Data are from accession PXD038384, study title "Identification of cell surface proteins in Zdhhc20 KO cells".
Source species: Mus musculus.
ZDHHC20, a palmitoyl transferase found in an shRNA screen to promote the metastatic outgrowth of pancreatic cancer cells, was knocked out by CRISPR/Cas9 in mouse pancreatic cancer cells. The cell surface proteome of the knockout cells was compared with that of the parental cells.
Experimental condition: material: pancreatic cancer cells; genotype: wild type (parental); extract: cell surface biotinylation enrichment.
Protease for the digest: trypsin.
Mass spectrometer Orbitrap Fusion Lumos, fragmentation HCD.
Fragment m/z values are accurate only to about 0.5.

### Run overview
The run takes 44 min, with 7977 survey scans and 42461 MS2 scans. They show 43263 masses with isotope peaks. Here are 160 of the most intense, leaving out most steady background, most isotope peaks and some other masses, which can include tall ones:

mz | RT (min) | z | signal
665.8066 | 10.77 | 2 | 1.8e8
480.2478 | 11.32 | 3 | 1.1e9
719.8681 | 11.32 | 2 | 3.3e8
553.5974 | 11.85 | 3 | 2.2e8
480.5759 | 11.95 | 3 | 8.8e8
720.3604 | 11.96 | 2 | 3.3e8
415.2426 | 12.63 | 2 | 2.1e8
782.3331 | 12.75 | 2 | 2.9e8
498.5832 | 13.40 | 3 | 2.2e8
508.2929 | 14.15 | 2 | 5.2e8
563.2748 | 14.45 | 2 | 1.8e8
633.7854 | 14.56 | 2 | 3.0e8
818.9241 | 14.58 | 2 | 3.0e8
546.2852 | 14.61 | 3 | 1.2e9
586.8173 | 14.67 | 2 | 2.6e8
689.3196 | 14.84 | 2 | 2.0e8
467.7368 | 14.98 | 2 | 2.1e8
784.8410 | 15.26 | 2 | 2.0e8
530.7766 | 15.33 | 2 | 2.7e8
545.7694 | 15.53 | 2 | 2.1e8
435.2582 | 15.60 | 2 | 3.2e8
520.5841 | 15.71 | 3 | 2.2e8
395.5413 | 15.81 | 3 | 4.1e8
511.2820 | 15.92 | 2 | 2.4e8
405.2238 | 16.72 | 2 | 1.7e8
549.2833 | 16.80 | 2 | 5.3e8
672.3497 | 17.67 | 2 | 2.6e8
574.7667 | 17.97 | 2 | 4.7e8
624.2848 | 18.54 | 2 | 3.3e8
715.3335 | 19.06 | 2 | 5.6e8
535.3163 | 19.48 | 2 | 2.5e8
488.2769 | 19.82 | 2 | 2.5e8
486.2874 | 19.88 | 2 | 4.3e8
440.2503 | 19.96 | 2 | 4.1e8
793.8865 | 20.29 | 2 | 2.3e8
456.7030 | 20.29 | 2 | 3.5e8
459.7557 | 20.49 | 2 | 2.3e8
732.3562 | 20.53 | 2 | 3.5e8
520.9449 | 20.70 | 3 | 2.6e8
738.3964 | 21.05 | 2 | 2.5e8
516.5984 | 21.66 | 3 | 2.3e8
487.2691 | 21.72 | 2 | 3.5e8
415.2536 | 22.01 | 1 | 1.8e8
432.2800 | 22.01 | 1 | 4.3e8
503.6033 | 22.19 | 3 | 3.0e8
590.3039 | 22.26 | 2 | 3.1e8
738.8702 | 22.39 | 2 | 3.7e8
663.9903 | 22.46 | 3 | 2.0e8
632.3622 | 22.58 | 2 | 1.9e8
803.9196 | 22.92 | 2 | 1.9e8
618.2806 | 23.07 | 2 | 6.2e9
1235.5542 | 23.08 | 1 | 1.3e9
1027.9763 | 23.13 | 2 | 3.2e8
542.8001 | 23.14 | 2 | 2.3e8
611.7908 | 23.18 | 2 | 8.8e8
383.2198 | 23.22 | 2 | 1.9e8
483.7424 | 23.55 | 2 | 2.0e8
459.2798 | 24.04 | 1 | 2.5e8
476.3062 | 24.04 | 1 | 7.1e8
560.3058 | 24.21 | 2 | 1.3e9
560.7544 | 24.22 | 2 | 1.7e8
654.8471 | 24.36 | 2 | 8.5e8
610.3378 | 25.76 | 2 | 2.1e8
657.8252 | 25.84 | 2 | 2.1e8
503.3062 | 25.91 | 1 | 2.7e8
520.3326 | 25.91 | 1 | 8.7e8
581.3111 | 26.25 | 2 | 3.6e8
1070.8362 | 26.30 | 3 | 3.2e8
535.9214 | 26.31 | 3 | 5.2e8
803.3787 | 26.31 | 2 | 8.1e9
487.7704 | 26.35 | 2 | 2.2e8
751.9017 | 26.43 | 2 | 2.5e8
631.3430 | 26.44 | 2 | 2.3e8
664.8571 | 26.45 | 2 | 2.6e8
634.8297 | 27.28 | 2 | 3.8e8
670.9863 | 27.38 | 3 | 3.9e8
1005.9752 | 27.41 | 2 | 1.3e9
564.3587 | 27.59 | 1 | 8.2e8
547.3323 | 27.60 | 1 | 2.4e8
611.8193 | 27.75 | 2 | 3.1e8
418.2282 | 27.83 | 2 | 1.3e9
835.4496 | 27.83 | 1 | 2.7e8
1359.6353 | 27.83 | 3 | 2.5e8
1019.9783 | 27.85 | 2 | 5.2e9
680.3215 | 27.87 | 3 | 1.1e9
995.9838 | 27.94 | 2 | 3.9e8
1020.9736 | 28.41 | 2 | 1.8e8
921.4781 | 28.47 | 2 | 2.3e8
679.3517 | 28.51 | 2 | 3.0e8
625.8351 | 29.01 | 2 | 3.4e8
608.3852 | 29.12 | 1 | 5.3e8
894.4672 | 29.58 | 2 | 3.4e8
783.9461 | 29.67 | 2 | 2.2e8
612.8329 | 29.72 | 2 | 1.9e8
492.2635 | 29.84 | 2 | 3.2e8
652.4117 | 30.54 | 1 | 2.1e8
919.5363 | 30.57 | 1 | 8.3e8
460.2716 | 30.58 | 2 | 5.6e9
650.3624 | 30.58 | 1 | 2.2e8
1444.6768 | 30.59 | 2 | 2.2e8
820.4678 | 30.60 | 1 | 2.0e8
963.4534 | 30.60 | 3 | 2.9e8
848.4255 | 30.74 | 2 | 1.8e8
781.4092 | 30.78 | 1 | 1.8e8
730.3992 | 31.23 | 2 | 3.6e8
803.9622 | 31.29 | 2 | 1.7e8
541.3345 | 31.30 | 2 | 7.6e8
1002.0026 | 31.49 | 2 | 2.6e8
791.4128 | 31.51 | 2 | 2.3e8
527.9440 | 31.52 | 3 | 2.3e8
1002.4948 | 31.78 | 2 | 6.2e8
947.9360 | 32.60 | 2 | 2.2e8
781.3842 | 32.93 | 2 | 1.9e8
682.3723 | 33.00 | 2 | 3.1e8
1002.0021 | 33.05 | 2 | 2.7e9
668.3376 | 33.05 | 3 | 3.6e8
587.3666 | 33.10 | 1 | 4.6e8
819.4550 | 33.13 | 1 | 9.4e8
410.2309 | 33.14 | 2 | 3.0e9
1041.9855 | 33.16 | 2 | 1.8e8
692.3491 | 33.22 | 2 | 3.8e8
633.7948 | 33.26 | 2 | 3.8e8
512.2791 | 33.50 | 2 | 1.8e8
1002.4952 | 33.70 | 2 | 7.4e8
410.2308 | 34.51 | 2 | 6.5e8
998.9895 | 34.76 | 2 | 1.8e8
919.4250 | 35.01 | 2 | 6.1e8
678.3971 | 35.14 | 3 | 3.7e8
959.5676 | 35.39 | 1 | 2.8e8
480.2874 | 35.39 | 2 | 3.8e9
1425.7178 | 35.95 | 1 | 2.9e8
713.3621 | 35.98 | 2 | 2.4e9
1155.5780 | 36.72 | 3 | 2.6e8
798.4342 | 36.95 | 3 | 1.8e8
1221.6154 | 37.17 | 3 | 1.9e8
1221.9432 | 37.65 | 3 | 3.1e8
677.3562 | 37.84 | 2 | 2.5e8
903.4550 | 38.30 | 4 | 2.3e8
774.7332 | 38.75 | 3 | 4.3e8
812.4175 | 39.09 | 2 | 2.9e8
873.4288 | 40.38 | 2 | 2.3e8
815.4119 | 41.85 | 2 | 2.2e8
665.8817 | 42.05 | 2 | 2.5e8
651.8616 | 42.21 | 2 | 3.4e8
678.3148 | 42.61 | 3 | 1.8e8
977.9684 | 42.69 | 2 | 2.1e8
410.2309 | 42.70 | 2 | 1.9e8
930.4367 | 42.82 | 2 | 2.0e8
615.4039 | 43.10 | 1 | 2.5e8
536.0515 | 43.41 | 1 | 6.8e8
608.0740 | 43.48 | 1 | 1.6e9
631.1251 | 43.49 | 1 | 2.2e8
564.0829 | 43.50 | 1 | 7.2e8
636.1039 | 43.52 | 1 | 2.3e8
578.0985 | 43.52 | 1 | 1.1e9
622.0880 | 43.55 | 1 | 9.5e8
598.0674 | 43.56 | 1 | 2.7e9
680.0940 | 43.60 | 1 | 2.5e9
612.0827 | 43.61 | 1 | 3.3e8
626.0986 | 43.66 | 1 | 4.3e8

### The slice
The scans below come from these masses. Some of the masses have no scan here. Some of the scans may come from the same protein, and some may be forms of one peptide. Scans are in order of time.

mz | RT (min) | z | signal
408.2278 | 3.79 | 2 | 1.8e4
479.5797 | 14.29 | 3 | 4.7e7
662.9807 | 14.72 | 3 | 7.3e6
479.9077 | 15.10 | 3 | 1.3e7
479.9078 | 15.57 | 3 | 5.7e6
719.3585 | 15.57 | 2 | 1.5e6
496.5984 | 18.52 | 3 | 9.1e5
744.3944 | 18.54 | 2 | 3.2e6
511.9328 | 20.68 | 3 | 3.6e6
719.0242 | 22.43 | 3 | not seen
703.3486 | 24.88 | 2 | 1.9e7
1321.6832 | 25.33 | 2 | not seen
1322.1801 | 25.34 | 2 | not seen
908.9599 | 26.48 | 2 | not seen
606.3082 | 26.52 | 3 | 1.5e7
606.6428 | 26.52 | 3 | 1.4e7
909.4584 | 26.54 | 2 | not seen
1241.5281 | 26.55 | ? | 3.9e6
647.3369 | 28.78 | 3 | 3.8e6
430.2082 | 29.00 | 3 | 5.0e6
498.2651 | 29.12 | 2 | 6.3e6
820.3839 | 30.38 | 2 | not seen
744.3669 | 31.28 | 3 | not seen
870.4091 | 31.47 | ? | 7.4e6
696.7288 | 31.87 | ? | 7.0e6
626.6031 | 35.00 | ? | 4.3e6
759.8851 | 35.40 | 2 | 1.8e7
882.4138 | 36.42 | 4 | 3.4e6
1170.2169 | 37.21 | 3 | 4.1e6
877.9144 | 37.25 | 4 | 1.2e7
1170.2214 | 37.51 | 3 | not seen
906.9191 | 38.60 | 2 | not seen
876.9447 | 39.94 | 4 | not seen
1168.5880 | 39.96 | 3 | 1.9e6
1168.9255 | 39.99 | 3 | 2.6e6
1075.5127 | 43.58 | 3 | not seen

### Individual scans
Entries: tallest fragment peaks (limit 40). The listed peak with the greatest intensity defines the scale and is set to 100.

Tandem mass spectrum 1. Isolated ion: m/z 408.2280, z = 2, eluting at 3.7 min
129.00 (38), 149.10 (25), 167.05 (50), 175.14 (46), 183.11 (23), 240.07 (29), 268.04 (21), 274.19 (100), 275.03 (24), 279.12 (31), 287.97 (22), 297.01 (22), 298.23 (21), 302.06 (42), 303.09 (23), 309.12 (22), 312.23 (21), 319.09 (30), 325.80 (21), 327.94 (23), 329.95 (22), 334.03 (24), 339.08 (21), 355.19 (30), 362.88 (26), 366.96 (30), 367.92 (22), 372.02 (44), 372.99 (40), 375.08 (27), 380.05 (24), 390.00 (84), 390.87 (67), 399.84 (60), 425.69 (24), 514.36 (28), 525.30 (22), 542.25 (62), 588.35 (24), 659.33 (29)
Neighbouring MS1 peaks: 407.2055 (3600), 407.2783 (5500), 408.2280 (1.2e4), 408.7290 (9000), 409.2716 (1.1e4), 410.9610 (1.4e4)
Identified fragments: y1 +R (175.14), y2 +V (274.19), y5 +QGE (588.35), y6 +A (659.33), b5 (542.25), b3-NH3 (339.08), b5-NH3 (525.30), a1 (129.00)
Candidate: RAQGEVR
Estimated probability: 95%

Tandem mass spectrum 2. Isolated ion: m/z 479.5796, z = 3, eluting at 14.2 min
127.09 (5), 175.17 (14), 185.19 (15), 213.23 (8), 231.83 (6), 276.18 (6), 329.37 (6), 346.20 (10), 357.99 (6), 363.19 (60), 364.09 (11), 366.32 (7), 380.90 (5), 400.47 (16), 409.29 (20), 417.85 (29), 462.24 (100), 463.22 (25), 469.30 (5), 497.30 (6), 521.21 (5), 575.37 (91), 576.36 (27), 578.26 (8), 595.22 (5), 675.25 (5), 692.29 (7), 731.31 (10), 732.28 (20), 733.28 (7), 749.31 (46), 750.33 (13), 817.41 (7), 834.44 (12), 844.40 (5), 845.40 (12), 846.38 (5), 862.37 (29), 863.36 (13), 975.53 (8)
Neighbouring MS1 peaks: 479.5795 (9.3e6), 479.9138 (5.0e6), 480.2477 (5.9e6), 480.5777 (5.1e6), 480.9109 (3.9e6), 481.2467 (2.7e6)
Identified fragments: y1 +R (175.17), y2 +T (276.18), y3 +S (363.19), y4 +V (462.24), y4^2 (231.83), y5 +I (575.37), b6 (578.26), b7 +N (692.29), b8 +G (749.31), b9 +I (862.37), b10 +I (975.53), y3-NH3 (346.20), b7-NH3 (675.25), b8-H2O (731.31), b8-NH3 (732.28), b8-H2O^2 (366.32), b9-H2O (844.40), b9-NH3 (845.40), a9 (834.44), y3+i (364.09), y5+i (576.36), b8-NH3+i (733.28), b8+i (750.33), b9-NH3+i (846.38), b9+i (863.36)
Candidate: GNGPHDNGIIVSTR
Estimated probability: 99%

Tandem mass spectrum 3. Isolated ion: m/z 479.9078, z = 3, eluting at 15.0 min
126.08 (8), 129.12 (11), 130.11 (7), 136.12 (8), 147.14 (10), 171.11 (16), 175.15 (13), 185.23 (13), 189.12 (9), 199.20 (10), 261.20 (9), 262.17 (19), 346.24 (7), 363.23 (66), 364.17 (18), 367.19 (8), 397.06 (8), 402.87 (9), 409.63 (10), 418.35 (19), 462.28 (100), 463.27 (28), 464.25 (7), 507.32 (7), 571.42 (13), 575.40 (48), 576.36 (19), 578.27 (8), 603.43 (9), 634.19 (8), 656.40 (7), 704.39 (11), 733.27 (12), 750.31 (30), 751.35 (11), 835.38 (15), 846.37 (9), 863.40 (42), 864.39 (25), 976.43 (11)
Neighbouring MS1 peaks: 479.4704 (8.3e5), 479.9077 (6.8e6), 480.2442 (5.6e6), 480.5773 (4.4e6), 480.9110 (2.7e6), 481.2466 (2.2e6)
Compared with scan 2, the neutral mass is about 0.98 Da heavier. Shared peaks include scan 2's b6, y1, y3, y4 and y5.
Identified fragments: y1 +R (175.15), y3 +ST (363.23), y4 +V (462.28), y5 +I (575.40), y12^2 (634.19), b6 (578.27), b8 +N[Deamidated]G (750.31), b9 +I (863.40), b10 +I (976.43), y3-NH3 (346.24), b8-NH3 (733.27), b9-NH3 (846.37), y3+i (364.17), y5+i (576.36), b8+i (751.35), b9+i (864.39)
Candidate: GNGPHDN[Deamidated]GIIVSTR
Estimated probability: 55%
Also possible: GN[Deamidated]GPHDNGIIVSTR (prob. 40%)
The fragments leave the site open.

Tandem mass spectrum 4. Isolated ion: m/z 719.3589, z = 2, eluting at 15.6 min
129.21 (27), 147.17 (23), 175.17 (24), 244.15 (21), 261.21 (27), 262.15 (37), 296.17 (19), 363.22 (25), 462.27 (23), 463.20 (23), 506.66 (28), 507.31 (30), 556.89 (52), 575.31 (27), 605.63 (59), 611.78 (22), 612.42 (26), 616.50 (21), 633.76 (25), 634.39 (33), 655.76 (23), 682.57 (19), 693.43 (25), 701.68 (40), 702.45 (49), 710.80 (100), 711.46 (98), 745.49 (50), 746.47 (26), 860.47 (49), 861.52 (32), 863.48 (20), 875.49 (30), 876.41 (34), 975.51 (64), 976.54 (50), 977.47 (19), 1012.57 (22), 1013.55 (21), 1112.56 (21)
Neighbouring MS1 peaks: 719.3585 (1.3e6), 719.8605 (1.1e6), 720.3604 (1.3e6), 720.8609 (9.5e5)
Compared with scan 2, the neutral mass is about 0.99 Da heavier. Recurring here: scan 2's y1, y3, y4 and y5.
Identified fragments: y1 +R (175.17), y3 +ST (363.22), y4 +V (462.27), y5 +I (575.31), y7 +GI (745.49), y8 +N[Deamidated] (860.47), y9 +D (975.51), y10 +H (1112.56), y10^2 (556.89), y11^2 +P (605.63), y12^2 +G (633.76), b5 (463.20), b9 (863.48), precursor-H2O^2 (710.80), y7+i (746.47), y8+i (861.52)
Candidate: GNGPHDN[Deamidated]GIIVSTR
Estimated probability: 98%

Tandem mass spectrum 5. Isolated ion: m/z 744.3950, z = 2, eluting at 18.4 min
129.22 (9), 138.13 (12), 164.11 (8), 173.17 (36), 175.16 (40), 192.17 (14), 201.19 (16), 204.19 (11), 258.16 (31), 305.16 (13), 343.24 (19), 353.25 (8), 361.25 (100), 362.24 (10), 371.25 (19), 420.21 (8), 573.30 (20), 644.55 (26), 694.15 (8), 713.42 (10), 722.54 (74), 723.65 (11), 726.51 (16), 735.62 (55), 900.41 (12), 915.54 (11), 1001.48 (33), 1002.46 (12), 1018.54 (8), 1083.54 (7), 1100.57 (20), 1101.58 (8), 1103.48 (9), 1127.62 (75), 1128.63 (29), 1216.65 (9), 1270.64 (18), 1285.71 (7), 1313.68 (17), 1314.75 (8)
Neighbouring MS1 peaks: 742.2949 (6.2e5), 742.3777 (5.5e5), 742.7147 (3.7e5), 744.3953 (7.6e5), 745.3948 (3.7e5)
Identified fragments: y1 +R (175.16), y3 +GE (361.25), y5 +PD (573.30), y9 (1018.54), y12^2 +GLV (644.55), y13^2 +V (694.15), b2 +TV (201.19), b3 +G (258.16), b4 +L (371.25), b9 (915.54), b11 +PD (1127.62), b13 +GE (1313.68), y8-NH3 (900.41), y9-NH3 (1001.48), y10-NH3 (1100.57), y12-NH3 (1270.64), b4-H2O (353.25), a2 (173.17), a13 (1285.71), a4 or y3-H2O (343.24), precursor-H2O^2 (735.62), y3+i (362.24), y9-NH3+i (1002.46), y10-NH3+i (1101.58), b11+i (1128.63), b13+i (1314.75)
Candidate: TVGLVTSTRPDGER
Estimated probability: 99%

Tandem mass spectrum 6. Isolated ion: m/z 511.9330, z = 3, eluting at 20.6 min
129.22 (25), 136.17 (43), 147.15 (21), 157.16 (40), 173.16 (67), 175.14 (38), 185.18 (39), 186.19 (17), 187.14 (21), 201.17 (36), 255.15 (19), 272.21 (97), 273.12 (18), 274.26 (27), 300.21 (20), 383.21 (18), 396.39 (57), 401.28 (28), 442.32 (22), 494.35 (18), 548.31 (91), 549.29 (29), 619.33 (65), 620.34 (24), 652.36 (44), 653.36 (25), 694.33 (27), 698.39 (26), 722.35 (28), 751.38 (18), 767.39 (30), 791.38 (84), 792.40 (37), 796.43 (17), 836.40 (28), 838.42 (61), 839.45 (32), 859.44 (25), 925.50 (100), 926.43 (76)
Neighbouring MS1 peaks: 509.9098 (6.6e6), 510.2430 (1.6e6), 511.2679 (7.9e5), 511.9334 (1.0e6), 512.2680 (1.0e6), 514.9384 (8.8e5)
Identified fragments: y1 +R (175.14), y2 +P (272.21), y3 +E (401.28), y3^2 (201.17), y4 +F (548.31), y5 +A (619.33), y6 +C (722.35), y7 +N (836.40), b4 (442.32), b7 +AGQ (698.39), y1-H2O (157.16), y2-NH3 (255.15), y3-H2O (383.21), y13-H2O^2 (694.33), y4+i (549.29), y5+i (620.34)
Candidate: KITVAGQNCAFEPR
Estimated probability: 99%

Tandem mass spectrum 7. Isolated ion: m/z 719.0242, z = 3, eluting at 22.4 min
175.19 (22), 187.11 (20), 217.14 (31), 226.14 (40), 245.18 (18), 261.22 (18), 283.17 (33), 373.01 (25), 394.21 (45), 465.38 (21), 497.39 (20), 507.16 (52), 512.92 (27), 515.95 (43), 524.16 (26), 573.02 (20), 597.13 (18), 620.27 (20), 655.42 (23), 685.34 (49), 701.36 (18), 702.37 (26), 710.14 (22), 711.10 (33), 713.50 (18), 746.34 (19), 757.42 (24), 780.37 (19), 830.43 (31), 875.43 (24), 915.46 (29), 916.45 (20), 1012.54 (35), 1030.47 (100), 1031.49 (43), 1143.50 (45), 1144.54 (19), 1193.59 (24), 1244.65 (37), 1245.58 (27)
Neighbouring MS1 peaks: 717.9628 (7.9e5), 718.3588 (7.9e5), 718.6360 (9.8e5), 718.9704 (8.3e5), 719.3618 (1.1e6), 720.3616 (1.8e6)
Identified fragments: y5 (507.16), y6 +L (620.27), y7 +H (757.42), y9 +GT (915.46), y10 +N[Deamidated] (1030.47), y10^2 (515.95), y11 +I (1143.50), y12 +T (1244.65), b3 +QGP (283.17), b11 (1012.54), y2-NH3 (217.14), b4-NH3 (394.21), y15^2 or b9-H2O (780.37), y9+i (916.45), y10+i (1031.49), y11+i (1144.54), y12+i (1245.58)
Candidate: QGPQAGGTTLTIN[Deamidated]GTHLDTGSK
Estimated probability: 85%
Also possible: another sequence or form (prob. 15%)

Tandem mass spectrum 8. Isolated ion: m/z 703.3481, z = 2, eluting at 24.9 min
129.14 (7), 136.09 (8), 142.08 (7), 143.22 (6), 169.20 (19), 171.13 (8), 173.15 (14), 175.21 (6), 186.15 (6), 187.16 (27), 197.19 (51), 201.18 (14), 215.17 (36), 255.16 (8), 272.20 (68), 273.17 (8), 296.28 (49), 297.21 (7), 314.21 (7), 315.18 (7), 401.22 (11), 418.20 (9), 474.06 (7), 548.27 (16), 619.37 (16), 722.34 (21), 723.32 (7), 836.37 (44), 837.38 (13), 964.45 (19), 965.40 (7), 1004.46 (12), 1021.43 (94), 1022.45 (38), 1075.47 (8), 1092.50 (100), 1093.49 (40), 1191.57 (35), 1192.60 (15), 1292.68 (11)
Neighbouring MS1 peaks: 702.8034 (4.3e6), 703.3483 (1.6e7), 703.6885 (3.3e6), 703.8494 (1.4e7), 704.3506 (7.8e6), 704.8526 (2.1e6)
Relative to scan 6, the neutral mass is about 128.10 Da lighter. Recurring here: scan 6's y1, y2, y3, y4, y5, y6 and y7. Shifted by that mass: scan 6's b4 to 314.21 (b3 here).
Identified fragments: y1 +R (175.21), y2 +P (272.20), y3 +E (401.22), y4 +F (548.27), y5 +A (619.37), y6 +C (722.34), y7 +N (836.37), y8 +Q (964.45), y9 +G (1021.43), y10 +A (1092.50), y11 +V (1191.57), y12 +T (1292.68), b2 +IT (215.17), b3 +V (314.21), y2-NH3 (255.16), y9-NH3 (1004.46), y10-NH3 (1075.47), b2-H2O (197.19), b3-H2O (296.28), a2 (187.16), y6+i (723.32), y7+i (837.38), y8+i (965.40), y9+i (1022.45), y10+i (1093.49), y11+i (1192.60)
Candidate: ITVAGQNCAFEPR
Estimated probability: 99%

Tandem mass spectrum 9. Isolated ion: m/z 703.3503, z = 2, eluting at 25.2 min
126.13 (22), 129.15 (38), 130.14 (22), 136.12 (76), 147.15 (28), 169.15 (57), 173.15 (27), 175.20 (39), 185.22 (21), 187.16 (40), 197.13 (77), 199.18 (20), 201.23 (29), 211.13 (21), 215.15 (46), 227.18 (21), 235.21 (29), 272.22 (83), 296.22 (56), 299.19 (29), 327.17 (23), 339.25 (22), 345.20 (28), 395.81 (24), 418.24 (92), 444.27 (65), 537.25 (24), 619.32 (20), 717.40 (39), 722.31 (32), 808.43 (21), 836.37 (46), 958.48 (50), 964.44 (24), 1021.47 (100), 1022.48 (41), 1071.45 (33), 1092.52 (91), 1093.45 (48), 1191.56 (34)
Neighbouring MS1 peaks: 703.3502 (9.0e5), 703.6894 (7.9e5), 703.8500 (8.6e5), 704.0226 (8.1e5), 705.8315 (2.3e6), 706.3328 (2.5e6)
The same precursor as scan 8 and at about the same time. Recurring here: that scan's y2, y5, y6, y7, y8, y9, y10 and y11.
Identified fragments: y1 +R (175.20), y2 +P (272.22), y5 +AFE (619.32), y6 +C (722.31), y7 +N (836.37), y8 +Q (964.44), y9 +G (1021.47), y10 +A (1092.52), y11 +V (1191.56), b2 +IT (215.15), b2-H2O (197.13), b3-H2O (296.22), a2 (187.16), y9+i (1022.48), y10+i (1093.45)
Candidate: ITVAGQNCAFEPR
Estimated probability: 99%

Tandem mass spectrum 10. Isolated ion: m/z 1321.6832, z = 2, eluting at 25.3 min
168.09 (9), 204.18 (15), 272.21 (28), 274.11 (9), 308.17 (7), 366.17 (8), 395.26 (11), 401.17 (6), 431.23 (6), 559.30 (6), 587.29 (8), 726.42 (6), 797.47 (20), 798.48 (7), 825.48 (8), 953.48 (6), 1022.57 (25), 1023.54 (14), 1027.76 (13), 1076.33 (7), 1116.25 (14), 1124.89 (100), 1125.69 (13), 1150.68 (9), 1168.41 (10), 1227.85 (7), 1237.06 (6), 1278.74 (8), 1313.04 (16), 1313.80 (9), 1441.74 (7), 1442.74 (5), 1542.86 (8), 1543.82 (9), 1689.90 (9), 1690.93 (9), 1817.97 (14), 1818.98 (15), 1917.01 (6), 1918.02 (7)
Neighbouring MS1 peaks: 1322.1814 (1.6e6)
Identified fragments: y2 +PR (272.21), y3 +E (401.17), y5 +SV (587.29), y7 +PL (797.47), y9 +PQ (1022.57), y10 +Q (1150.68), y11 +Q (1278.74), y12 +Y (1441.74), y13 +T (1542.86), y14 +F (1689.90), y15 +Q (1817.97), y16 +V (1917.01), y17^2 +H (1027.76), y18^2 +P (1076.33), y19^2 +P (1124.89), y20^2 +S (1168.41), y21^2 +H (1237.06), b3 +LGH (308.17), b4 +S (395.26), b7 +PPH (726.42), b8 +V (825.48), b9 +Q (953.48), y21-H2O^2 (1227.85), precursor-H2O^2 (1313.04), y7+i (798.48), y9+i (1023.54), y12+i (1442.74), y13+i (1543.82), y14+i (1690.93), y15+i (1818.98), y16+i (1918.02)
Candidate: LGHSPPHVQFTYQQPQPLSVEPR
Estimated probability: 99%

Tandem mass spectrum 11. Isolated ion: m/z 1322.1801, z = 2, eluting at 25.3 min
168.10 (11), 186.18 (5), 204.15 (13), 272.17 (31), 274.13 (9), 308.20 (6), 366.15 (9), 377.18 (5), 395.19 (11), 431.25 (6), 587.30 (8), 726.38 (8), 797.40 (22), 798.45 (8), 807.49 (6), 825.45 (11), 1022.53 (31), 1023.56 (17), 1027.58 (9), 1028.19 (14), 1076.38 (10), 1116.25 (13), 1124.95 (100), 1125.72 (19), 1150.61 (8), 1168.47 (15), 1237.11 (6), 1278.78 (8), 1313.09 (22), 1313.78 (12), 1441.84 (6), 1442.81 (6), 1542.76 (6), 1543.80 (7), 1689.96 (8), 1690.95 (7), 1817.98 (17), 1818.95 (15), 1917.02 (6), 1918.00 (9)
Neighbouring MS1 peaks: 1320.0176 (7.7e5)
Identified fragments: y2 +PR (272.17), y5 +SVE (587.30), y7 +PL (797.40), y9 +PQ (1022.53), y10 +Q (1150.61), y11 +Q (1278.78), y12 +Y (1441.84), y13 +T (1542.76), y14 +F (1689.96), y15 +Q (1817.98), y16 +V (1917.02), y17^2 +H (1027.58), y18^2 +P (1076.38), y19^2 +P (1124.95), y20^2 +S (1168.47), y21^2 +H (1237.11), b3 +LGH (308.20), b4 +S (395.19), b7 +PPH (726.38), b8 +V (825.45), b4-H2O (377.18), b8-H2O (807.49), y7+i (798.45), y9+i (1023.56), y12+i (1442.81), y13+i (1543.80), y14+i (1690.95), y15+i (1818.95), y16+i (1918.00)
Candidate: LGHSPPHVQFTYQQPQPLSVEPR selected as M+1
Estimated probability: 98%

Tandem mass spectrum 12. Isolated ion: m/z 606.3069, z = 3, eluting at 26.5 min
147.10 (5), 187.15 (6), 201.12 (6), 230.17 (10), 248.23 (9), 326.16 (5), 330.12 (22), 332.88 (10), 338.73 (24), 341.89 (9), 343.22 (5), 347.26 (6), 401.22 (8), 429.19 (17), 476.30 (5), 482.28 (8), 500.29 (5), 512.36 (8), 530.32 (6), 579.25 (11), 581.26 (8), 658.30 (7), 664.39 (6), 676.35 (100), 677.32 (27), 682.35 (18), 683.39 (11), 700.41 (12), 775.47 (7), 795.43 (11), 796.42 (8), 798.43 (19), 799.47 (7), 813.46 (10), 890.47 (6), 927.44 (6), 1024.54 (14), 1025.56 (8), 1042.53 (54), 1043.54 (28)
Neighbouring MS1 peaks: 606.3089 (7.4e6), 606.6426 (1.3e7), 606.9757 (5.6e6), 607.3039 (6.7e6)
Identified fragments: y1 +K (147.10), y2 +T (248.23), y3 +V (347.26), y4 +E (476.30), y5 +C (579.25), y6 +P (676.35), y6^2 (338.73), y7 +V (775.47), y8 +D (890.47), b4 (500.29), b6 +VT (700.41), b7 +L (813.46), b8 +N (927.44), b9 +D (1042.53), y2-H2O (230.17), y6-H2O (658.30), b3-H2O (326.16), b4-H2O (482.28), b5-H2O (581.26), b6-H2O (682.35), b7-H2O (795.43), b9-H2O (1024.54), y6+i (677.32), b9-H2O+i (1025.56), b9+i (1043.54)
Candidate: EDVRVTLNDVPCEVTK
Estimated probability: 99%

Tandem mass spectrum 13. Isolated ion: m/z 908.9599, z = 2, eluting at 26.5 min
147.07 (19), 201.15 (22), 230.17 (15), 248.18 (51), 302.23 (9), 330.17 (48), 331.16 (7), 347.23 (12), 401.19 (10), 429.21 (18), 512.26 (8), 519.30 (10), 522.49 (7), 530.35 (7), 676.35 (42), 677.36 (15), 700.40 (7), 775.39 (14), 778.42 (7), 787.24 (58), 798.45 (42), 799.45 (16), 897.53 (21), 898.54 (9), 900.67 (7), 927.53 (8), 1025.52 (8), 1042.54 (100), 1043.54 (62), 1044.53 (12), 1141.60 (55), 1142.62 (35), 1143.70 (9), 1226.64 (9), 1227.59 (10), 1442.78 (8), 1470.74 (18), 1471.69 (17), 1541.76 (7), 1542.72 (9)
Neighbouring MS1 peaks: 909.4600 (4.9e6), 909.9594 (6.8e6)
The same neutral mass as scan 12, at another charge and at about the same time. Recurring here: that scan's b6, b8, b9, y1, y2, y3, y6 and y7.
Identified fragments: y1 +K (147.07), y2 +T (248.18), y3 +V (347.23), y6 +PCE (676.35), y7 +V (775.39), y14^2 (787.24), b6 (700.40), b8 +LN (927.53), b9 +D (1042.54), b10 +V (1141.60), b13 +PCE (1470.74), y2-H2O (230.17), y3-NH3 (330.17), b9-NH3 (1025.52), a13 (1442.78), a14 (1541.76), y6+i (677.36), b9+i (1043.54), b10+i (1142.62), b13+i (1471.69)
Candidate: EDVRVTLNDVPCEVTK
Estimated probability: 99%

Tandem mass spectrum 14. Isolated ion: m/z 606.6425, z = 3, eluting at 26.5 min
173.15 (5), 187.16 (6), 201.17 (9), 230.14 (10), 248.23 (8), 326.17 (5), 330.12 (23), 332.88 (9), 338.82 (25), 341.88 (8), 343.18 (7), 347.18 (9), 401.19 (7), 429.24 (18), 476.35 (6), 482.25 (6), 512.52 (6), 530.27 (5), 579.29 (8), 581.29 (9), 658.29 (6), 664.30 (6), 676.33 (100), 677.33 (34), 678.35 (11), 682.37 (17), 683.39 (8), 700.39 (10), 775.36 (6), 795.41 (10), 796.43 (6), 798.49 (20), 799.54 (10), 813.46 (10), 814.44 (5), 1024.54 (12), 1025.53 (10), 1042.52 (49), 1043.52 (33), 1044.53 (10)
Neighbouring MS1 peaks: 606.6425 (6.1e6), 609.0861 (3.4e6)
Identified fragments: y2 +TK (248.23), y3 +V (347.18), y4 +E (476.35), y5 +C (579.29), y6 +P (676.33), y6^2 (338.82), y7 +V (775.36), b6 (700.39), b7 +L (813.46), b9 +ND (1042.52), y2-H2O (230.14), y6-H2O (658.29), b3-H2O (326.17), b4-H2O (482.25), b5-H2O (581.29), b6-H2O (682.37), b7-H2O (795.41), b9-H2O (1024.54), y6+i (677.33), b7+i (814.44), b9-H2O+i (1025.53), b9+i (1043.52)
Candidate: EDVRVTLNDVPCEVTK selected as M+1
Estimated probability: 99%

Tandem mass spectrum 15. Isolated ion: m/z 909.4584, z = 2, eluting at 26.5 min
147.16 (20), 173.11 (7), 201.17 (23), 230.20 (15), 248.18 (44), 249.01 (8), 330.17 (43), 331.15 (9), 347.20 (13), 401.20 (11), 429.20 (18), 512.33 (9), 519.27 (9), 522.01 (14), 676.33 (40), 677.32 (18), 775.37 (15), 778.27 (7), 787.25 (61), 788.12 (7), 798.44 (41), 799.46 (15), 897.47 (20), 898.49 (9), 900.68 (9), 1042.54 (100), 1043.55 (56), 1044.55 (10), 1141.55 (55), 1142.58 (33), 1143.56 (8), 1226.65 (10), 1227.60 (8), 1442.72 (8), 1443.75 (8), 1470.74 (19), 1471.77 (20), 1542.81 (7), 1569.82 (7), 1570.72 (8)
Identified fragments: y1 +K (147.16), y2 +T (248.18), y3 +V (347.20), y6 +PCE (676.33), y7 +V (775.37), y14^2 (787.25), b9 (1042.54), b9^2 (522.01), b10 +V (1141.55), b13 +PCE (1470.74), b14 +V (1569.82), y2-H2O (230.20), y3-NH3 (330.17), a13 (1442.72), y6+i (677.32), b9+i (1043.55), b10+i (1142.58), b13+i (1471.77), b14+i (1570.72)
Candidate: EDVRVTLNDVPCEVTK selected as M+1
Estimated probability: 90%

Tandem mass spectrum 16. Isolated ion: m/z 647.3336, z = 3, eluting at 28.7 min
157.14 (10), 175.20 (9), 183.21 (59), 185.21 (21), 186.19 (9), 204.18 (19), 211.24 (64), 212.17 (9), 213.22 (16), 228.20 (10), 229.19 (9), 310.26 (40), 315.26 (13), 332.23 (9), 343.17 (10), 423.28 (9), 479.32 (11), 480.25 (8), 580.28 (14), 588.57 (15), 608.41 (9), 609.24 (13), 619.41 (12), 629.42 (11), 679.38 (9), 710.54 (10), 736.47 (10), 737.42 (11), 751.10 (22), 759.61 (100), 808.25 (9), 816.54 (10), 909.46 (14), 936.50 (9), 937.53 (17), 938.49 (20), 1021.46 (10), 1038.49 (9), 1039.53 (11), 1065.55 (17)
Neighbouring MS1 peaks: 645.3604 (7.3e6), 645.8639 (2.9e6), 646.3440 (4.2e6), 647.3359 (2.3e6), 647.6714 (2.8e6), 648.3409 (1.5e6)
Identified fragments: y2 +GK (204.18), y3 +Q (332.23), y4 +F (479.32), y5 +T (580.28), y6 +V (679.38), y8 +TE (909.46), y9 +E (1038.49), y10^2 +H (588.57), y13^2 +PMN (759.61), b2 +PL (211.24), b3 +V (310.26), b4 +I (423.28), a2 (183.21)
Candidate: PLVIPMNHETEVTFQGK
Estimated probability: 99%

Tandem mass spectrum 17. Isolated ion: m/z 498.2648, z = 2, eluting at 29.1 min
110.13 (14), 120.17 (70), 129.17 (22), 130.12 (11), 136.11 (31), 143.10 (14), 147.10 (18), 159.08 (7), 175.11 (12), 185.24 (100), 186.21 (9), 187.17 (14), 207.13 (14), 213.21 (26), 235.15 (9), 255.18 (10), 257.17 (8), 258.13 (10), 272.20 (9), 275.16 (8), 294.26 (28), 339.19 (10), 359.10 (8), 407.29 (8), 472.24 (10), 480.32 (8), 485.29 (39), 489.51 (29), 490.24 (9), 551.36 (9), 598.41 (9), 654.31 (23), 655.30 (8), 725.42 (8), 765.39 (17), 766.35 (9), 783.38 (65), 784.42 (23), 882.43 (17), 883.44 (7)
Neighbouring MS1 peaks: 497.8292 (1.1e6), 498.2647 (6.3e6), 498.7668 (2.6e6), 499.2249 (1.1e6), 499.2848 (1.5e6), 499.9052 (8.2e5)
Identified fragments: y1 +K (147.10), y2 +F (294.26), y3 +L (407.29), y5 +GS (551.36), y6 +C (654.31), y7 +E (783.38), y8 +V (882.43), b2 +LV (213.21), y1-H2O (129.17), y7-H2O (765.39), a2 (185.24), precursor-H2O^2 (489.51), immonium F (120.17), y6+i (655.30), y7+i (784.42), y8+i (883.44)
Candidate: LVECGSLFK
Estimated probability: 99%

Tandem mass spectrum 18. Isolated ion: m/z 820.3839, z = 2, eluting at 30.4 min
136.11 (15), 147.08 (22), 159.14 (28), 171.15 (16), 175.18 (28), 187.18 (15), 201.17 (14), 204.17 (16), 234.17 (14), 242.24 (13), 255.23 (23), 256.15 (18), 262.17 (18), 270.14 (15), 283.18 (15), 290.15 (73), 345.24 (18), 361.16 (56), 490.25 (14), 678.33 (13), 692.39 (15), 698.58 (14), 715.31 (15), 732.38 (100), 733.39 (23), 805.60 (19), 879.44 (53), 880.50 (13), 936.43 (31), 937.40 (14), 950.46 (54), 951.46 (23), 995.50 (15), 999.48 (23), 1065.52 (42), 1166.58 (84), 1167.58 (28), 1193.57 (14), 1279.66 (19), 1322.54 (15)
Identified fragments: y1 +R (175.18), y6 (732.38), y7 +F (879.44), y8 +A (950.46), y9 +D (1065.52), y10 +T (1166.58), y11 +I (1279.66), b3 +SCV (290.15), b4 +A (361.16), y4-NH3 (490.25), y6-NH3 (715.31), y2 or a3 (262.17), y6+i (733.39), y7+i (880.50), y8+i (951.46), y10+i (1167.58)
Candidate: SCVAITDAFPQNMSR
Estimated probability: 98%

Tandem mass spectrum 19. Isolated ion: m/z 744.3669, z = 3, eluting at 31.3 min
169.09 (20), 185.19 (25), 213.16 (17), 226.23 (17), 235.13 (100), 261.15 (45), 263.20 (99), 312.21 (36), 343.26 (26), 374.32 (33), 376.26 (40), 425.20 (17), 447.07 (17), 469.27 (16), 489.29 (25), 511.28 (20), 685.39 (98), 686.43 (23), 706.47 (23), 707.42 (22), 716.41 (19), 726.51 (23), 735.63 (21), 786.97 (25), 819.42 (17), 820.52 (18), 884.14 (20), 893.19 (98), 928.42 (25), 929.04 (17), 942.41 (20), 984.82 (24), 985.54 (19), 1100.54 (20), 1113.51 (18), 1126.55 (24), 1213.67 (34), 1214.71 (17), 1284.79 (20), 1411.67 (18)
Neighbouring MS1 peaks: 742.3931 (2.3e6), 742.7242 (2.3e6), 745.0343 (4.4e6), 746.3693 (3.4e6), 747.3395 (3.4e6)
Identified fragments: y2 +NK (261.15), y3 +I (374.32), y4 +D (489.29), y6 +PV (685.39), y6^2 (343.26), y9 +GSI (942.41), y15^2 (786.97), y17^2 +PD (893.19), y18^2 +A (928.42), y19^2 +L (984.82), b2 +VY (263.20), b3 +L (376.26), b7 (716.41), b11 (1126.55), y17-H2O^2 (884.14), a2 (235.13), y6+i (686.43)
Candidate: VYLAPDGTSAEYGSIPVDINK with a sodium ion in place of a proton (+21.982 Da) (unlocalised)
Estimated probability: 90%

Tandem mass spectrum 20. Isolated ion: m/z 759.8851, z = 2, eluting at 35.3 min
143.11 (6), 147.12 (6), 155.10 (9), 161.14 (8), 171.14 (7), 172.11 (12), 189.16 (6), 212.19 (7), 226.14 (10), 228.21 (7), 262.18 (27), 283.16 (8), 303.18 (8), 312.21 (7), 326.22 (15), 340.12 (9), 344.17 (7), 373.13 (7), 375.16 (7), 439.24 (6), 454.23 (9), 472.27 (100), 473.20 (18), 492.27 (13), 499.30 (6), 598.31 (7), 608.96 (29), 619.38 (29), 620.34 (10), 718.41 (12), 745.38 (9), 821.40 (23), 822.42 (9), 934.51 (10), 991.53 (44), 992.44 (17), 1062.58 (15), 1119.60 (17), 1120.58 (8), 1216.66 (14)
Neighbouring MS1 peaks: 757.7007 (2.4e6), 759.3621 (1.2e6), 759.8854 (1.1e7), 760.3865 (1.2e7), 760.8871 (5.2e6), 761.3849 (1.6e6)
Identified fragments: y1 +K (147.12), y2 +D (262.18), y3 +L (375.16), y4 +P (472.27), y5 +F (619.38), y6 +V (718.41), y7 +C (821.40), y8 +L (934.51), y9 +G (991.53), y10 +A (1062.58), y11 +G (1119.60), y12 +P (1216.66), y12^2 (608.96), b2 +ST (189.16), b4 +GG (303.18), y4-H2O (454.23), b2-H2O (171.14), b2-NH3 (172.11), b3-H2O (228.21), b6-H2O (439.24), a2 (161.14), y4+i (473.20), y5+i (620.34), y7+i (822.42), y9+i (992.44), y11+i (1120.58)
Candidate: STGGPGAGLCVFPLDK
Estimated probability: 99%

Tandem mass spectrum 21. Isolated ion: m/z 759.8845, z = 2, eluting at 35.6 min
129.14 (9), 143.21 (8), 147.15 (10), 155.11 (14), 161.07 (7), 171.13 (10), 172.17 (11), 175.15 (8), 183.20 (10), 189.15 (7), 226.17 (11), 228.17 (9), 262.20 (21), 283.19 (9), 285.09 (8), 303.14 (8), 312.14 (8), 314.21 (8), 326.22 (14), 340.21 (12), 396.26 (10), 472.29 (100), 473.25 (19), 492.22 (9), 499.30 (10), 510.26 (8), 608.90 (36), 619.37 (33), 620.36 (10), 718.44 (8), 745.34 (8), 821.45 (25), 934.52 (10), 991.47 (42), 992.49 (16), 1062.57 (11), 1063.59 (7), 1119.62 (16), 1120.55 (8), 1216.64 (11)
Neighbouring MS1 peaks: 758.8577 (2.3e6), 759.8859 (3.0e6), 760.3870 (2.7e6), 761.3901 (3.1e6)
The same precursor as scan 20 and at about the same time. Recurring here: that scan's y6, y7, y8, y9, y10, y11, y12 and y12^2.
Identified fragments: y1 +K (147.15), y2 +D (262.20), y4 +PL (472.29), y5 +F (619.37), y6 +V (718.44), y7 +C (821.45), y8 +L (934.52), y9 +G (991.47), y10 +A (1062.57), y11 +G (1119.62), y12 +P (1216.64), y12^2 (608.90), b2 +ST (189.15), b4 +GG (303.14), y1-H2O (129.14), b2-H2O (171.13), b3-H2O (228.17), b4-H2O (285.09), b7-H2O (510.26), a2 (161.07), y4+i (473.25), y5+i (620.36), y9+i (992.49), y10+i (1063.59), y11+i (1120.55)
Candidate: STGGPGAGLCVFPLDK
Estimated probability: 99%

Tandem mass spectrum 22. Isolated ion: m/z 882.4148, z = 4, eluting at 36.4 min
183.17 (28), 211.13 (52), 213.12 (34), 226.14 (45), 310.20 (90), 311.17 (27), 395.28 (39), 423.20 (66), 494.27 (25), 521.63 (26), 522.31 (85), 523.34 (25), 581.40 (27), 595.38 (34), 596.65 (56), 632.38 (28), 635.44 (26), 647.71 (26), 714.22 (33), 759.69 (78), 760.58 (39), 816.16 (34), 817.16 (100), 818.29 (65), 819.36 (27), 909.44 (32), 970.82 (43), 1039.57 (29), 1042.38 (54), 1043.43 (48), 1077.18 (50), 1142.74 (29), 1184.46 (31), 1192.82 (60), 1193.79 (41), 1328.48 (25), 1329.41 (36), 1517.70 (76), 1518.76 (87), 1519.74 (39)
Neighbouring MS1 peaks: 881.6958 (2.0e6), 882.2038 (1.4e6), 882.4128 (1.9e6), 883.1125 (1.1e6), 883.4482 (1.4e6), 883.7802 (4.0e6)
Identified fragments: y8 (909.44), y13 (1517.70), y13^2 (759.69), y14^2 +I (816.16), y17^2 +PLV (970.82), y17^3 (647.71), b6 (714.22), b7 +C (817.16), b9 +PQ (1042.38), b9^2 (521.63), b10^2 +F (595.38), b7+i (818.29), y13+i (1518.76)
Candidate: AHM[Oxidation]EDNCPQFLAPDPLVIPMNHETEVTFQGK selected as M+2
Estimated probability: 60%
Also possible: AHM[Oxidation]EDNCPQFLAPDPLVIPMNHETEVTFQ[Deamidated]GK selected as M+1 (prob. 15%); AHM[Oxidation]EDNCPQFLAPDPLVIPMN[Deamidated]HETEVTFQGK selected as M+1 (prob. 10%)
The 1 Da shift has two readings: isotope or deamidation.

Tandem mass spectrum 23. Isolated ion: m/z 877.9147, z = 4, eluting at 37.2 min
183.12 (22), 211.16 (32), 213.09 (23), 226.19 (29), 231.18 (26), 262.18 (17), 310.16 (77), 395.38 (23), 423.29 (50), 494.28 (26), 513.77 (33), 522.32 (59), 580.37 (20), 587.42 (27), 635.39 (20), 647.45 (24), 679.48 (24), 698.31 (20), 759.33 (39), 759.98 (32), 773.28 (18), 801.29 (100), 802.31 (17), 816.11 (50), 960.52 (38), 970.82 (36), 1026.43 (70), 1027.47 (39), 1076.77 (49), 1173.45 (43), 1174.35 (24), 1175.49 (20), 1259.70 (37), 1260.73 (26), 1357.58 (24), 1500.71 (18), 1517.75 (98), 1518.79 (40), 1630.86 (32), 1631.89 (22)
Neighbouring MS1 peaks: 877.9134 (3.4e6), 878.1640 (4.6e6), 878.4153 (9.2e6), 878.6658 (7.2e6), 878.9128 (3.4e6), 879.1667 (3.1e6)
Identified fragments: y5 (580.37), y13 (1517.75), y13^2 (759.33), y14 +I (1630.86), y14^2 (816.11), y17^2 +PLV (970.82), y17^3 (647.45), y19^2 +PD (1076.77), b6 (698.31), b7 +C (801.29), b9 +PQ (1026.43), b9^2 (513.77), b10 +F (1173.45), b10^2 (587.42), b12 +LA (1357.58), y13-NH3 (1500.71), b4-H2O^2 (226.19), a7 (773.28), y6 or b12^2 (679.48), b7+i (802.31), b9+i (1027.47), b10+i (1174.35), y13+i (1518.79), y14+i (1631.89)
Candidate: AHMEDNCPQFLAPDPLVIPMNHETEVTFQGK
Estimated probability: 90%

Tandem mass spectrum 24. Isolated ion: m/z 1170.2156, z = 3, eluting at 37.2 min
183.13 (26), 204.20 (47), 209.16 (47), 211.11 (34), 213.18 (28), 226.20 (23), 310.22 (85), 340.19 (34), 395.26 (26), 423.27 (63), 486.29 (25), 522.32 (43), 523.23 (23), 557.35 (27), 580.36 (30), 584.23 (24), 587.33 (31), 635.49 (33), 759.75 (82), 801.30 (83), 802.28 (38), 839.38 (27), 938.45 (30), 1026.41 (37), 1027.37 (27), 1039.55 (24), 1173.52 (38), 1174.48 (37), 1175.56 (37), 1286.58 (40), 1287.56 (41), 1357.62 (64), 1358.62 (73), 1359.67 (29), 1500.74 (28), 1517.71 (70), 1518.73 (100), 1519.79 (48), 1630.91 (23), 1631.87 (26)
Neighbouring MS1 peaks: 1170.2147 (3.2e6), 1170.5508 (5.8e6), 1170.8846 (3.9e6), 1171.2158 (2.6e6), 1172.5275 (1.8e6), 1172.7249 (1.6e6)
The same neutral mass as scan 23, at another charge and at about the same time. Recurring here: scan 23's b7, b9, b10, b10^2, b12, y5, y13 and y14.
Identified fragments: y2 +GK (204.20), y5 +TFQ (580.36), y10 (1175.56), y13 +PMN (1517.71), y14 +I (1630.91), b2 +AH (209.16), b3 +M (340.19), b5 +ED (584.23), b7 +NC (801.30), b9 +PQ (1026.41), b10 +F (1173.52), b10^2 (587.33), b11 +L (1286.58), b12 +A (1357.62), y13-NH3 (1500.74), b4-H2O^2 (226.20), b7+i (802.28), b9+i (1027.37), y14+i (1631.87)
Candidate: AHMEDNCPQFLAPDPLVIPMNHETEVTFQGK
Estimated probability: 90%

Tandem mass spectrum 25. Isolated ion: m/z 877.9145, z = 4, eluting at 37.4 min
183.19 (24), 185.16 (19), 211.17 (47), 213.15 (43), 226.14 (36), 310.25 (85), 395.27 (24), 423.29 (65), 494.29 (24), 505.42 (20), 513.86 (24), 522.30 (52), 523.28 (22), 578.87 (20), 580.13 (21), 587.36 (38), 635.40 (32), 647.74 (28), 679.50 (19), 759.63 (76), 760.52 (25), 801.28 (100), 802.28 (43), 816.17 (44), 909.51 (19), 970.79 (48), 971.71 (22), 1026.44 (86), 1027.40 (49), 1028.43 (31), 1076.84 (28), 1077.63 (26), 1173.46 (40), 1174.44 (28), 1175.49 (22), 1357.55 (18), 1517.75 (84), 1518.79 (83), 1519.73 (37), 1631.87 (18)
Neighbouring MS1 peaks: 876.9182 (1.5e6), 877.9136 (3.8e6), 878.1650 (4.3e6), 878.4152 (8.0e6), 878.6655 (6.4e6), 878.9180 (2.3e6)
Same precursor as scan 23 and at about the same time. The peaks in common include scan 23's b12, y5, y13, y13^2, y14^2, y17^2, y17^3 and y19^2.
Identified fragments: y5 (580.13), y6 +V (679.50), y8 +TE (909.51), y13 (1517.75), y13^2 (759.63), y14^2 +I (816.17), y17^2 +PLV (970.79), y17^3 (647.74), y19^2 +PD (1076.84), b7 (801.28), b9 +PQ (1026.44), b9^2 (513.86), b10 +F (1173.46), b10^2 (587.36), b12 +LA (1357.55), b7+i (802.28), b9+i (1027.40), b10+i (1174.44), y13+i (1518.79)
Candidate: AHMEDNCPQFLAPDPLVIPMNHETEVTFQGK
Estimated probability: 90%

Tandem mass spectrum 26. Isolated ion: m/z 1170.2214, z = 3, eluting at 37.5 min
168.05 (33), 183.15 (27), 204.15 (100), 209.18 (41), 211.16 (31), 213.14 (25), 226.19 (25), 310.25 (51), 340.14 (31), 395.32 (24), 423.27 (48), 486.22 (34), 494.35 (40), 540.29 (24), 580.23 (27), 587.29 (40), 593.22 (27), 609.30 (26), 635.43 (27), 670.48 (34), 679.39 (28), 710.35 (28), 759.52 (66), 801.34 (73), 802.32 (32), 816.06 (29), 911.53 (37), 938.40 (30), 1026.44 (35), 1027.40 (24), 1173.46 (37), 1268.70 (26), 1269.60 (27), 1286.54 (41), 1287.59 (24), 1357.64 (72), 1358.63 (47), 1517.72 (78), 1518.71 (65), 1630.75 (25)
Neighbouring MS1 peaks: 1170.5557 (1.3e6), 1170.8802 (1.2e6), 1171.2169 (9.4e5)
Same neutral mass as scan 23, in a different charge state and at about the same time. Shared peaks include scan 23's b10, b10^2, b12, y5, y13, y13^2, y14 and y14^2.
Identified fragments: y2 +GK (204.15), y5 +TFQ (580.23), y6 +V (679.39), y13 (1517.72), y13^2 (759.52), y14 +I (1630.75), y14^2 (816.06), b2 +AH (209.18), b3 +M (340.14), b7 (801.34), b9 +PQ (1026.44), b10 +F (1173.46), b10^2 (587.29), b11 +L (1286.54), b12 +A (1357.64), b4-H2O^2 (226.19), b11-NH3 (1269.60), y16-H2O^3 or y16-NH3^3 (609.30), b7+i (802.32), b9+i (1027.40), b11+i (1287.59), b12+i (1358.63), y13+i (1518.71)
Candidate: AHMEDNCPQFLAPDPLVIPMNHETEVTFQGK
Estimated probability: 90%

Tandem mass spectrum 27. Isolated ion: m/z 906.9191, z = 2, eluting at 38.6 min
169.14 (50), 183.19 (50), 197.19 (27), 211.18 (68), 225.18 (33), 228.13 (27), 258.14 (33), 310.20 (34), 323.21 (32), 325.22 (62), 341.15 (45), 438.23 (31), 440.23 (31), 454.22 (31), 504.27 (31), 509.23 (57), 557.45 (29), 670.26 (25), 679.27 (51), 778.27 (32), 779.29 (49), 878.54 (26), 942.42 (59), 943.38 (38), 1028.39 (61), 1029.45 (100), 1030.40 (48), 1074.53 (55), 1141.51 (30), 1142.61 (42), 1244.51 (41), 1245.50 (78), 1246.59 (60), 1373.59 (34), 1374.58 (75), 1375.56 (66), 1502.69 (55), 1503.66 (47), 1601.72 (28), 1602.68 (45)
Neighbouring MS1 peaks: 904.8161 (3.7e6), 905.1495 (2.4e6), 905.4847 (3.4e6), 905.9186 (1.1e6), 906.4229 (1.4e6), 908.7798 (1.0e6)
Identified fragments: y8 (943.38), y9 +S (1030.40), y12 +ECL (1375.56), y13 +Q (1503.66), y14 +V (1602.68), b2 +LP (211.18), b3 +V (310.20), b4 +Q (438.23), b6 +EC (670.26), a2 (183.19)
Candidate: LPVQECLSYVTCAQCR
Estimated probability: 85%
Also possible: another sequence or form (prob. 15%)

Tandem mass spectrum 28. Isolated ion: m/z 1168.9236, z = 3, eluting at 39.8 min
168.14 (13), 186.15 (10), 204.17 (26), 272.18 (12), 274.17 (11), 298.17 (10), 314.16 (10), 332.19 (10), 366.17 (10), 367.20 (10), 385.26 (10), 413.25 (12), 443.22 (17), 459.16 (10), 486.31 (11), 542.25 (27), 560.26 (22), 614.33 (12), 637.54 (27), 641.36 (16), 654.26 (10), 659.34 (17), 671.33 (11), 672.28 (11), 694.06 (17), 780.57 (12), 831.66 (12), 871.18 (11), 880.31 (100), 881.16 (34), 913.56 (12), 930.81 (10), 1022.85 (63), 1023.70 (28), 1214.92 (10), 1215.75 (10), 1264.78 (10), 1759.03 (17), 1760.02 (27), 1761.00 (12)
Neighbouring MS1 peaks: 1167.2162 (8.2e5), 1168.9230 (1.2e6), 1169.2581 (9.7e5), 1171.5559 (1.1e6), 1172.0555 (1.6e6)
Identified fragments: y4 (486.31), y5 +Q (614.33), y8 +VSI (913.56), y11 +HVD (1264.78), y15^2 (831.66), y16 +P (1759.03), y16^2 (880.31), y17^2 +T (930.81), y19^2 +PS (1022.85), y23^2 (1214.92), b4 (459.16), b5 +T (560.26), b6 +V (659.34), b5-H2O (542.25), b6-H2O (641.36), y16-H2O^2 or y25-H2O^3 (871.18)
Candidate: VEDDTVICNSPSSIPSTPPGQDHVDVSIQLLLK selected as M+1
Estimated probability: 80%
Also possible: another sequence or form (prob. 20%)

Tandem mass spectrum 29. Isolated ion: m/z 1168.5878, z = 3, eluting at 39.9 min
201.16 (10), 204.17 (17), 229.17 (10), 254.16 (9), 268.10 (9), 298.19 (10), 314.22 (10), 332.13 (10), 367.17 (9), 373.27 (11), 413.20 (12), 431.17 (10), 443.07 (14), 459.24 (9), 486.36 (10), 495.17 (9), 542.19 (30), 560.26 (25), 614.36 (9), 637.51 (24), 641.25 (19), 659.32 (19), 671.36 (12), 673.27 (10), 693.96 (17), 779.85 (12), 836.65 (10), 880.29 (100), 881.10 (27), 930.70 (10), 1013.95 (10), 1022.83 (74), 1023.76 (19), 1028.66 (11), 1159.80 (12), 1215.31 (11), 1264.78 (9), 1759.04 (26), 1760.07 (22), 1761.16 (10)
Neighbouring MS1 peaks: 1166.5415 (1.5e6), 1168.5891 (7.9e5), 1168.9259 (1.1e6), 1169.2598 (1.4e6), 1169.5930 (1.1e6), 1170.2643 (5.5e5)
Identified fragments: y3 +LLK (373.27), y4 +L (486.36), y5 +Q (614.36), y9 (1028.66), y11 +HV (1264.78), y16 (1759.04), y16^2 (880.29), y17^2 +T (930.70), y19^2 +PS (1022.83), b2 +VE (229.17), b4 +DD (459.24), b5 +T (560.26), b6 +V (659.32), b5-H2O (542.19), b6-H2O (641.25), a2 (201.16), a4 (431.17), y16+i (1760.07)
Candidate: VEDDTVICNSPSSIPSTPPGQDHVDVSIQLLLK
Estimated probability: 90%

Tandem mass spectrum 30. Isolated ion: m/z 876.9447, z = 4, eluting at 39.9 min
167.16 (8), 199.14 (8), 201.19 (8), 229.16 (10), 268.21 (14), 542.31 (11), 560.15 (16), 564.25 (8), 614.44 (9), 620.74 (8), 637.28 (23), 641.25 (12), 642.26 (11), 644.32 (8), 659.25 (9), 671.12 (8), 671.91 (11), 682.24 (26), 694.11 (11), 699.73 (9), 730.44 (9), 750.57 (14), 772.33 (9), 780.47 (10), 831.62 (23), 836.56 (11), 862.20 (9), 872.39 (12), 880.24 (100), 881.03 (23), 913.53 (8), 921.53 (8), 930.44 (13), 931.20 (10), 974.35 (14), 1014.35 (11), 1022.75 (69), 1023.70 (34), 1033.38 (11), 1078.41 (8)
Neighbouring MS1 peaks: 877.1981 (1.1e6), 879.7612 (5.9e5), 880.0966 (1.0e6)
Identified fragments: y5 (614.44), y8 +VSI (913.53), y15^2 (831.62), y16^2 +P (880.24), y17^2 +T (930.44), y17^3 (620.74), y18^2 +S (974.35), y19^2 +P (1022.75), y19^3 (682.24), b2 +VE (229.16), b5 +DDT (560.15), b6 +V (659.25), b7 +I (772.33), b5-H2O (542.31), b6-H2O (641.25), a2 (201.19), precursor-H2O^4 (872.39)
Candidate: VEDDTVICNSPSSIPSTPPGQDHVDVSIQLLLK selected as M+1
Estimated probability: 85%
Also possible: VEDDTVICN[Deamidated]SPSSIPSTPPGQDHVDVSIQLLLK (prob. 5%)
The 1 Da shift has two readings: isotope or deamidation.

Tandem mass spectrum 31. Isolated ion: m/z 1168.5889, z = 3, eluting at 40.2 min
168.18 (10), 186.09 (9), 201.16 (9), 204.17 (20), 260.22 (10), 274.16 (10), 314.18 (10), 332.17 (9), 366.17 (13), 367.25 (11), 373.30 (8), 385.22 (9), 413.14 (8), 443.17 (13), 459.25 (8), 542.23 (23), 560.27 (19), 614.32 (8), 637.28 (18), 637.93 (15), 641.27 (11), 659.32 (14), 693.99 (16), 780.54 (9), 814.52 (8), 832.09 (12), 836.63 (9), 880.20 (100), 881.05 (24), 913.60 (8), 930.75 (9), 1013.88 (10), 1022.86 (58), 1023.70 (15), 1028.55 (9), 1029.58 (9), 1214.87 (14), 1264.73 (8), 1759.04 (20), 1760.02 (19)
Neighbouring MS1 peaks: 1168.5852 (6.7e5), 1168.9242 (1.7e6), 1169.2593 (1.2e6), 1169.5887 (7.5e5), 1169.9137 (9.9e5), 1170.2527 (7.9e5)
Same precursor as scan 29 and at about the same time. Shared peaks include that scan's y3, y5, y9, y11, y16, y16^2, y17^2 and y19^2.
Identified fragments: y2 +LK (260.22), y3 +L (373.30), y5 +QL (614.32), y7 +SI (814.52), y8 +V (913.60), y9 +D (1028.55), y11 +HV (1264.73), y16 (1759.04), y16^2 (880.20), y17^2 +T (930.75), y19^2 +PS (1022.86), y23^2 (1214.87), b4 (459.25), b5 +T (560.27), b6 +V (659.32), b5-H2O (542.23), b6-H2O (641.27), a2 (201.16), y16+i (1760.02)
Candidate: VEDDTVICNSPSSIPSTPPGQDHVDVSIQLLLK
Estimated probability: 90%

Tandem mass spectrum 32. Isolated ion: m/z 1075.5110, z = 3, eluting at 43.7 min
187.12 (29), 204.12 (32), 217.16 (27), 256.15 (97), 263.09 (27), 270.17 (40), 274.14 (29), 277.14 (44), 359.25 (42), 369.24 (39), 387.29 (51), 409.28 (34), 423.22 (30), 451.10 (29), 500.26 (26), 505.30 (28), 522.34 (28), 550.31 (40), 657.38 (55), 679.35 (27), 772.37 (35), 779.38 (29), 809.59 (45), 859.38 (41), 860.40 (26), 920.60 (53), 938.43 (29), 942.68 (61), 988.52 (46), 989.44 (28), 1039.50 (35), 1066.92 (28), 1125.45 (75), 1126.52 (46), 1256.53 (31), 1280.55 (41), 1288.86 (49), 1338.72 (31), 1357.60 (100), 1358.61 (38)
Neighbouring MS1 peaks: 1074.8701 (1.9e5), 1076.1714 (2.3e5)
Identified fragments: y3 +SFR (409.28), y5 +TF (657.38), y6 +D (772.37), y7 +S (859.38), y8 +E (988.52), y9 +H (1125.45), y10 +M (1256.53), y11 +T (1357.60), y11^2 (679.35), y13^2 +TV (779.38), y22^2 (1288.86), b2 +VS (187.12), b3 +S (274.14), b4 +L (387.29), b5 +Y (550.31), b3-H2O (256.15), b4-H2O (369.24), a5 (522.34), y7+i (860.40), y8+i (989.44), y9+i (1126.52), y11+i (1358.61)
Candidate: VSSLYVGSELLNFEETVTMHESDTFSFR
Estimated probability: 99%

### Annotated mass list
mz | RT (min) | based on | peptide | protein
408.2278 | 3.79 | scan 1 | RAQGEVR | Plxnb2
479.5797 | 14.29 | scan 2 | GNGPHDNGIIVSTR | Plxnb2
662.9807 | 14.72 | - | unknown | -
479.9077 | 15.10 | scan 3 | GNGPHDN[Deamidated]GIIVSTR (site uncertain) | Plxnb2
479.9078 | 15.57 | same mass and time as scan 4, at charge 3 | GNGPHDN[Deamidated]GIIVSTR | Plxnb2
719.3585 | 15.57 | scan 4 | GNGPHDN[Deamidated]GIIVSTR | Plxnb2
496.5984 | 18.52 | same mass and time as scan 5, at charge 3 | TVGLVTSTRPDGER | Plxnb2
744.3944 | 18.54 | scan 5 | TVGLVTSTRPDGER | Plxnb2
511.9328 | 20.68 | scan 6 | KITVAGQNCAFEPR | Plxnb2
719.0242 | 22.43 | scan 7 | QGPQAGGTTLTIN[Deamidated]GTHLDTGSK | Plxnb2
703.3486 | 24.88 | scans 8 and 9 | ITVAGQNCAFEPR | Plxnb2
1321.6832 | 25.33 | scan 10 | LGHSPPHVQFTYQQPQPLSVEPR | Plxnb2
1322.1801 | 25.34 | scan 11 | LGHSPPHVQFTYQQPQPLSVEPR selected as M+1 | Plxnb2
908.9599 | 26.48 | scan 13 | EDVRVTLNDVPCEVTK | Plxnb2
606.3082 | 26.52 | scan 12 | EDVRVTLNDVPCEVTK | Plxnb2
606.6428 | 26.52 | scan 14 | EDVRVTLNDVPCEVTK selected as M+1 | Plxnb2
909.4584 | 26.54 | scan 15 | EDVRVTLNDVPCEVTK selected as M+1 | Plxnb2
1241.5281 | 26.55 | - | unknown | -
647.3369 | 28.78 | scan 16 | PLVIPMNHETEVTFQGK | Plxnb2
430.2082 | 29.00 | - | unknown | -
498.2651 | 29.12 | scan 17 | LVECGSLFK | Plxnb2
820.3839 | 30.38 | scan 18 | SCVAITDAFPQNMSR | Plxnb2
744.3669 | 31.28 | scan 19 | VYLAPDGTSAEYGSIPVDINK, carrying a sodium ion in place of a proton (+21.982 Da) at an undetermined site | Plxnb2
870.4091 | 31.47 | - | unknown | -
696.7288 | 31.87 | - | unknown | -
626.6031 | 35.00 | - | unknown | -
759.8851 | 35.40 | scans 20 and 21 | STGGPGAGLCVFPLDK | Plxnb2
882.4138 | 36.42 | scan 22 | AHM[Oxidation]EDNCPQFLAPDPLVIPMNHETEVTFQGK selected as M+2 (uncertain) | Plxnb2
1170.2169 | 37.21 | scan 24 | AHMEDNCPQFLAPDPLVIPMNHETEVTFQGK | Plxnb2
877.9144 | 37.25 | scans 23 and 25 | AHMEDNCPQFLAPDPLVIPMNHETEVTFQGK | Plxnb2
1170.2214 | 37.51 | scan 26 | AHMEDNCPQFLAPDPLVIPMNHETEVTFQGK | Plxnb2
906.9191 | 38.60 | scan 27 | LPVQECLSYVTCAQCR | Plxnb2
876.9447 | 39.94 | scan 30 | VEDDTVICNSPSSIPSTPPGQDHVDVSIQLLLK selected as M+1 | Plxnb2
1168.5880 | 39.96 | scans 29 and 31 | VEDDTVICNSPSSIPSTPPGQDHVDVSIQLLLK | Plxnb2
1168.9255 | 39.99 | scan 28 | VEDDTVICNSPSSIPSTPPGQDHVDVSIQLLLK selected as M+1 (uncertain) | Plxnb2, if the peptide is right
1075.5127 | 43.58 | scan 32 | VSSLYVGSELLNFEETVTMHESDTFSFR | Plxnb2

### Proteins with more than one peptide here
- Scans 1, 2, 3, 4, 5, 6, 7, 8, 9, 10, 11, 12, 13, 14, 15, 16, 17, 18, 19, 20, 21, 22, 23, 24, 25, 26, 27, 29, 30, 31 and 32: 17 peptides of Plexin-B2 (Plxnb2, B2RXS4). These scans cover residues 109-117, 153-166, 173-186, 304-319, 420-440, 466-481, 519-540, 569-601, 662-692, 699-726, 840-853 and 884-944 of its 1842 residues. Scan 28 may belong here too.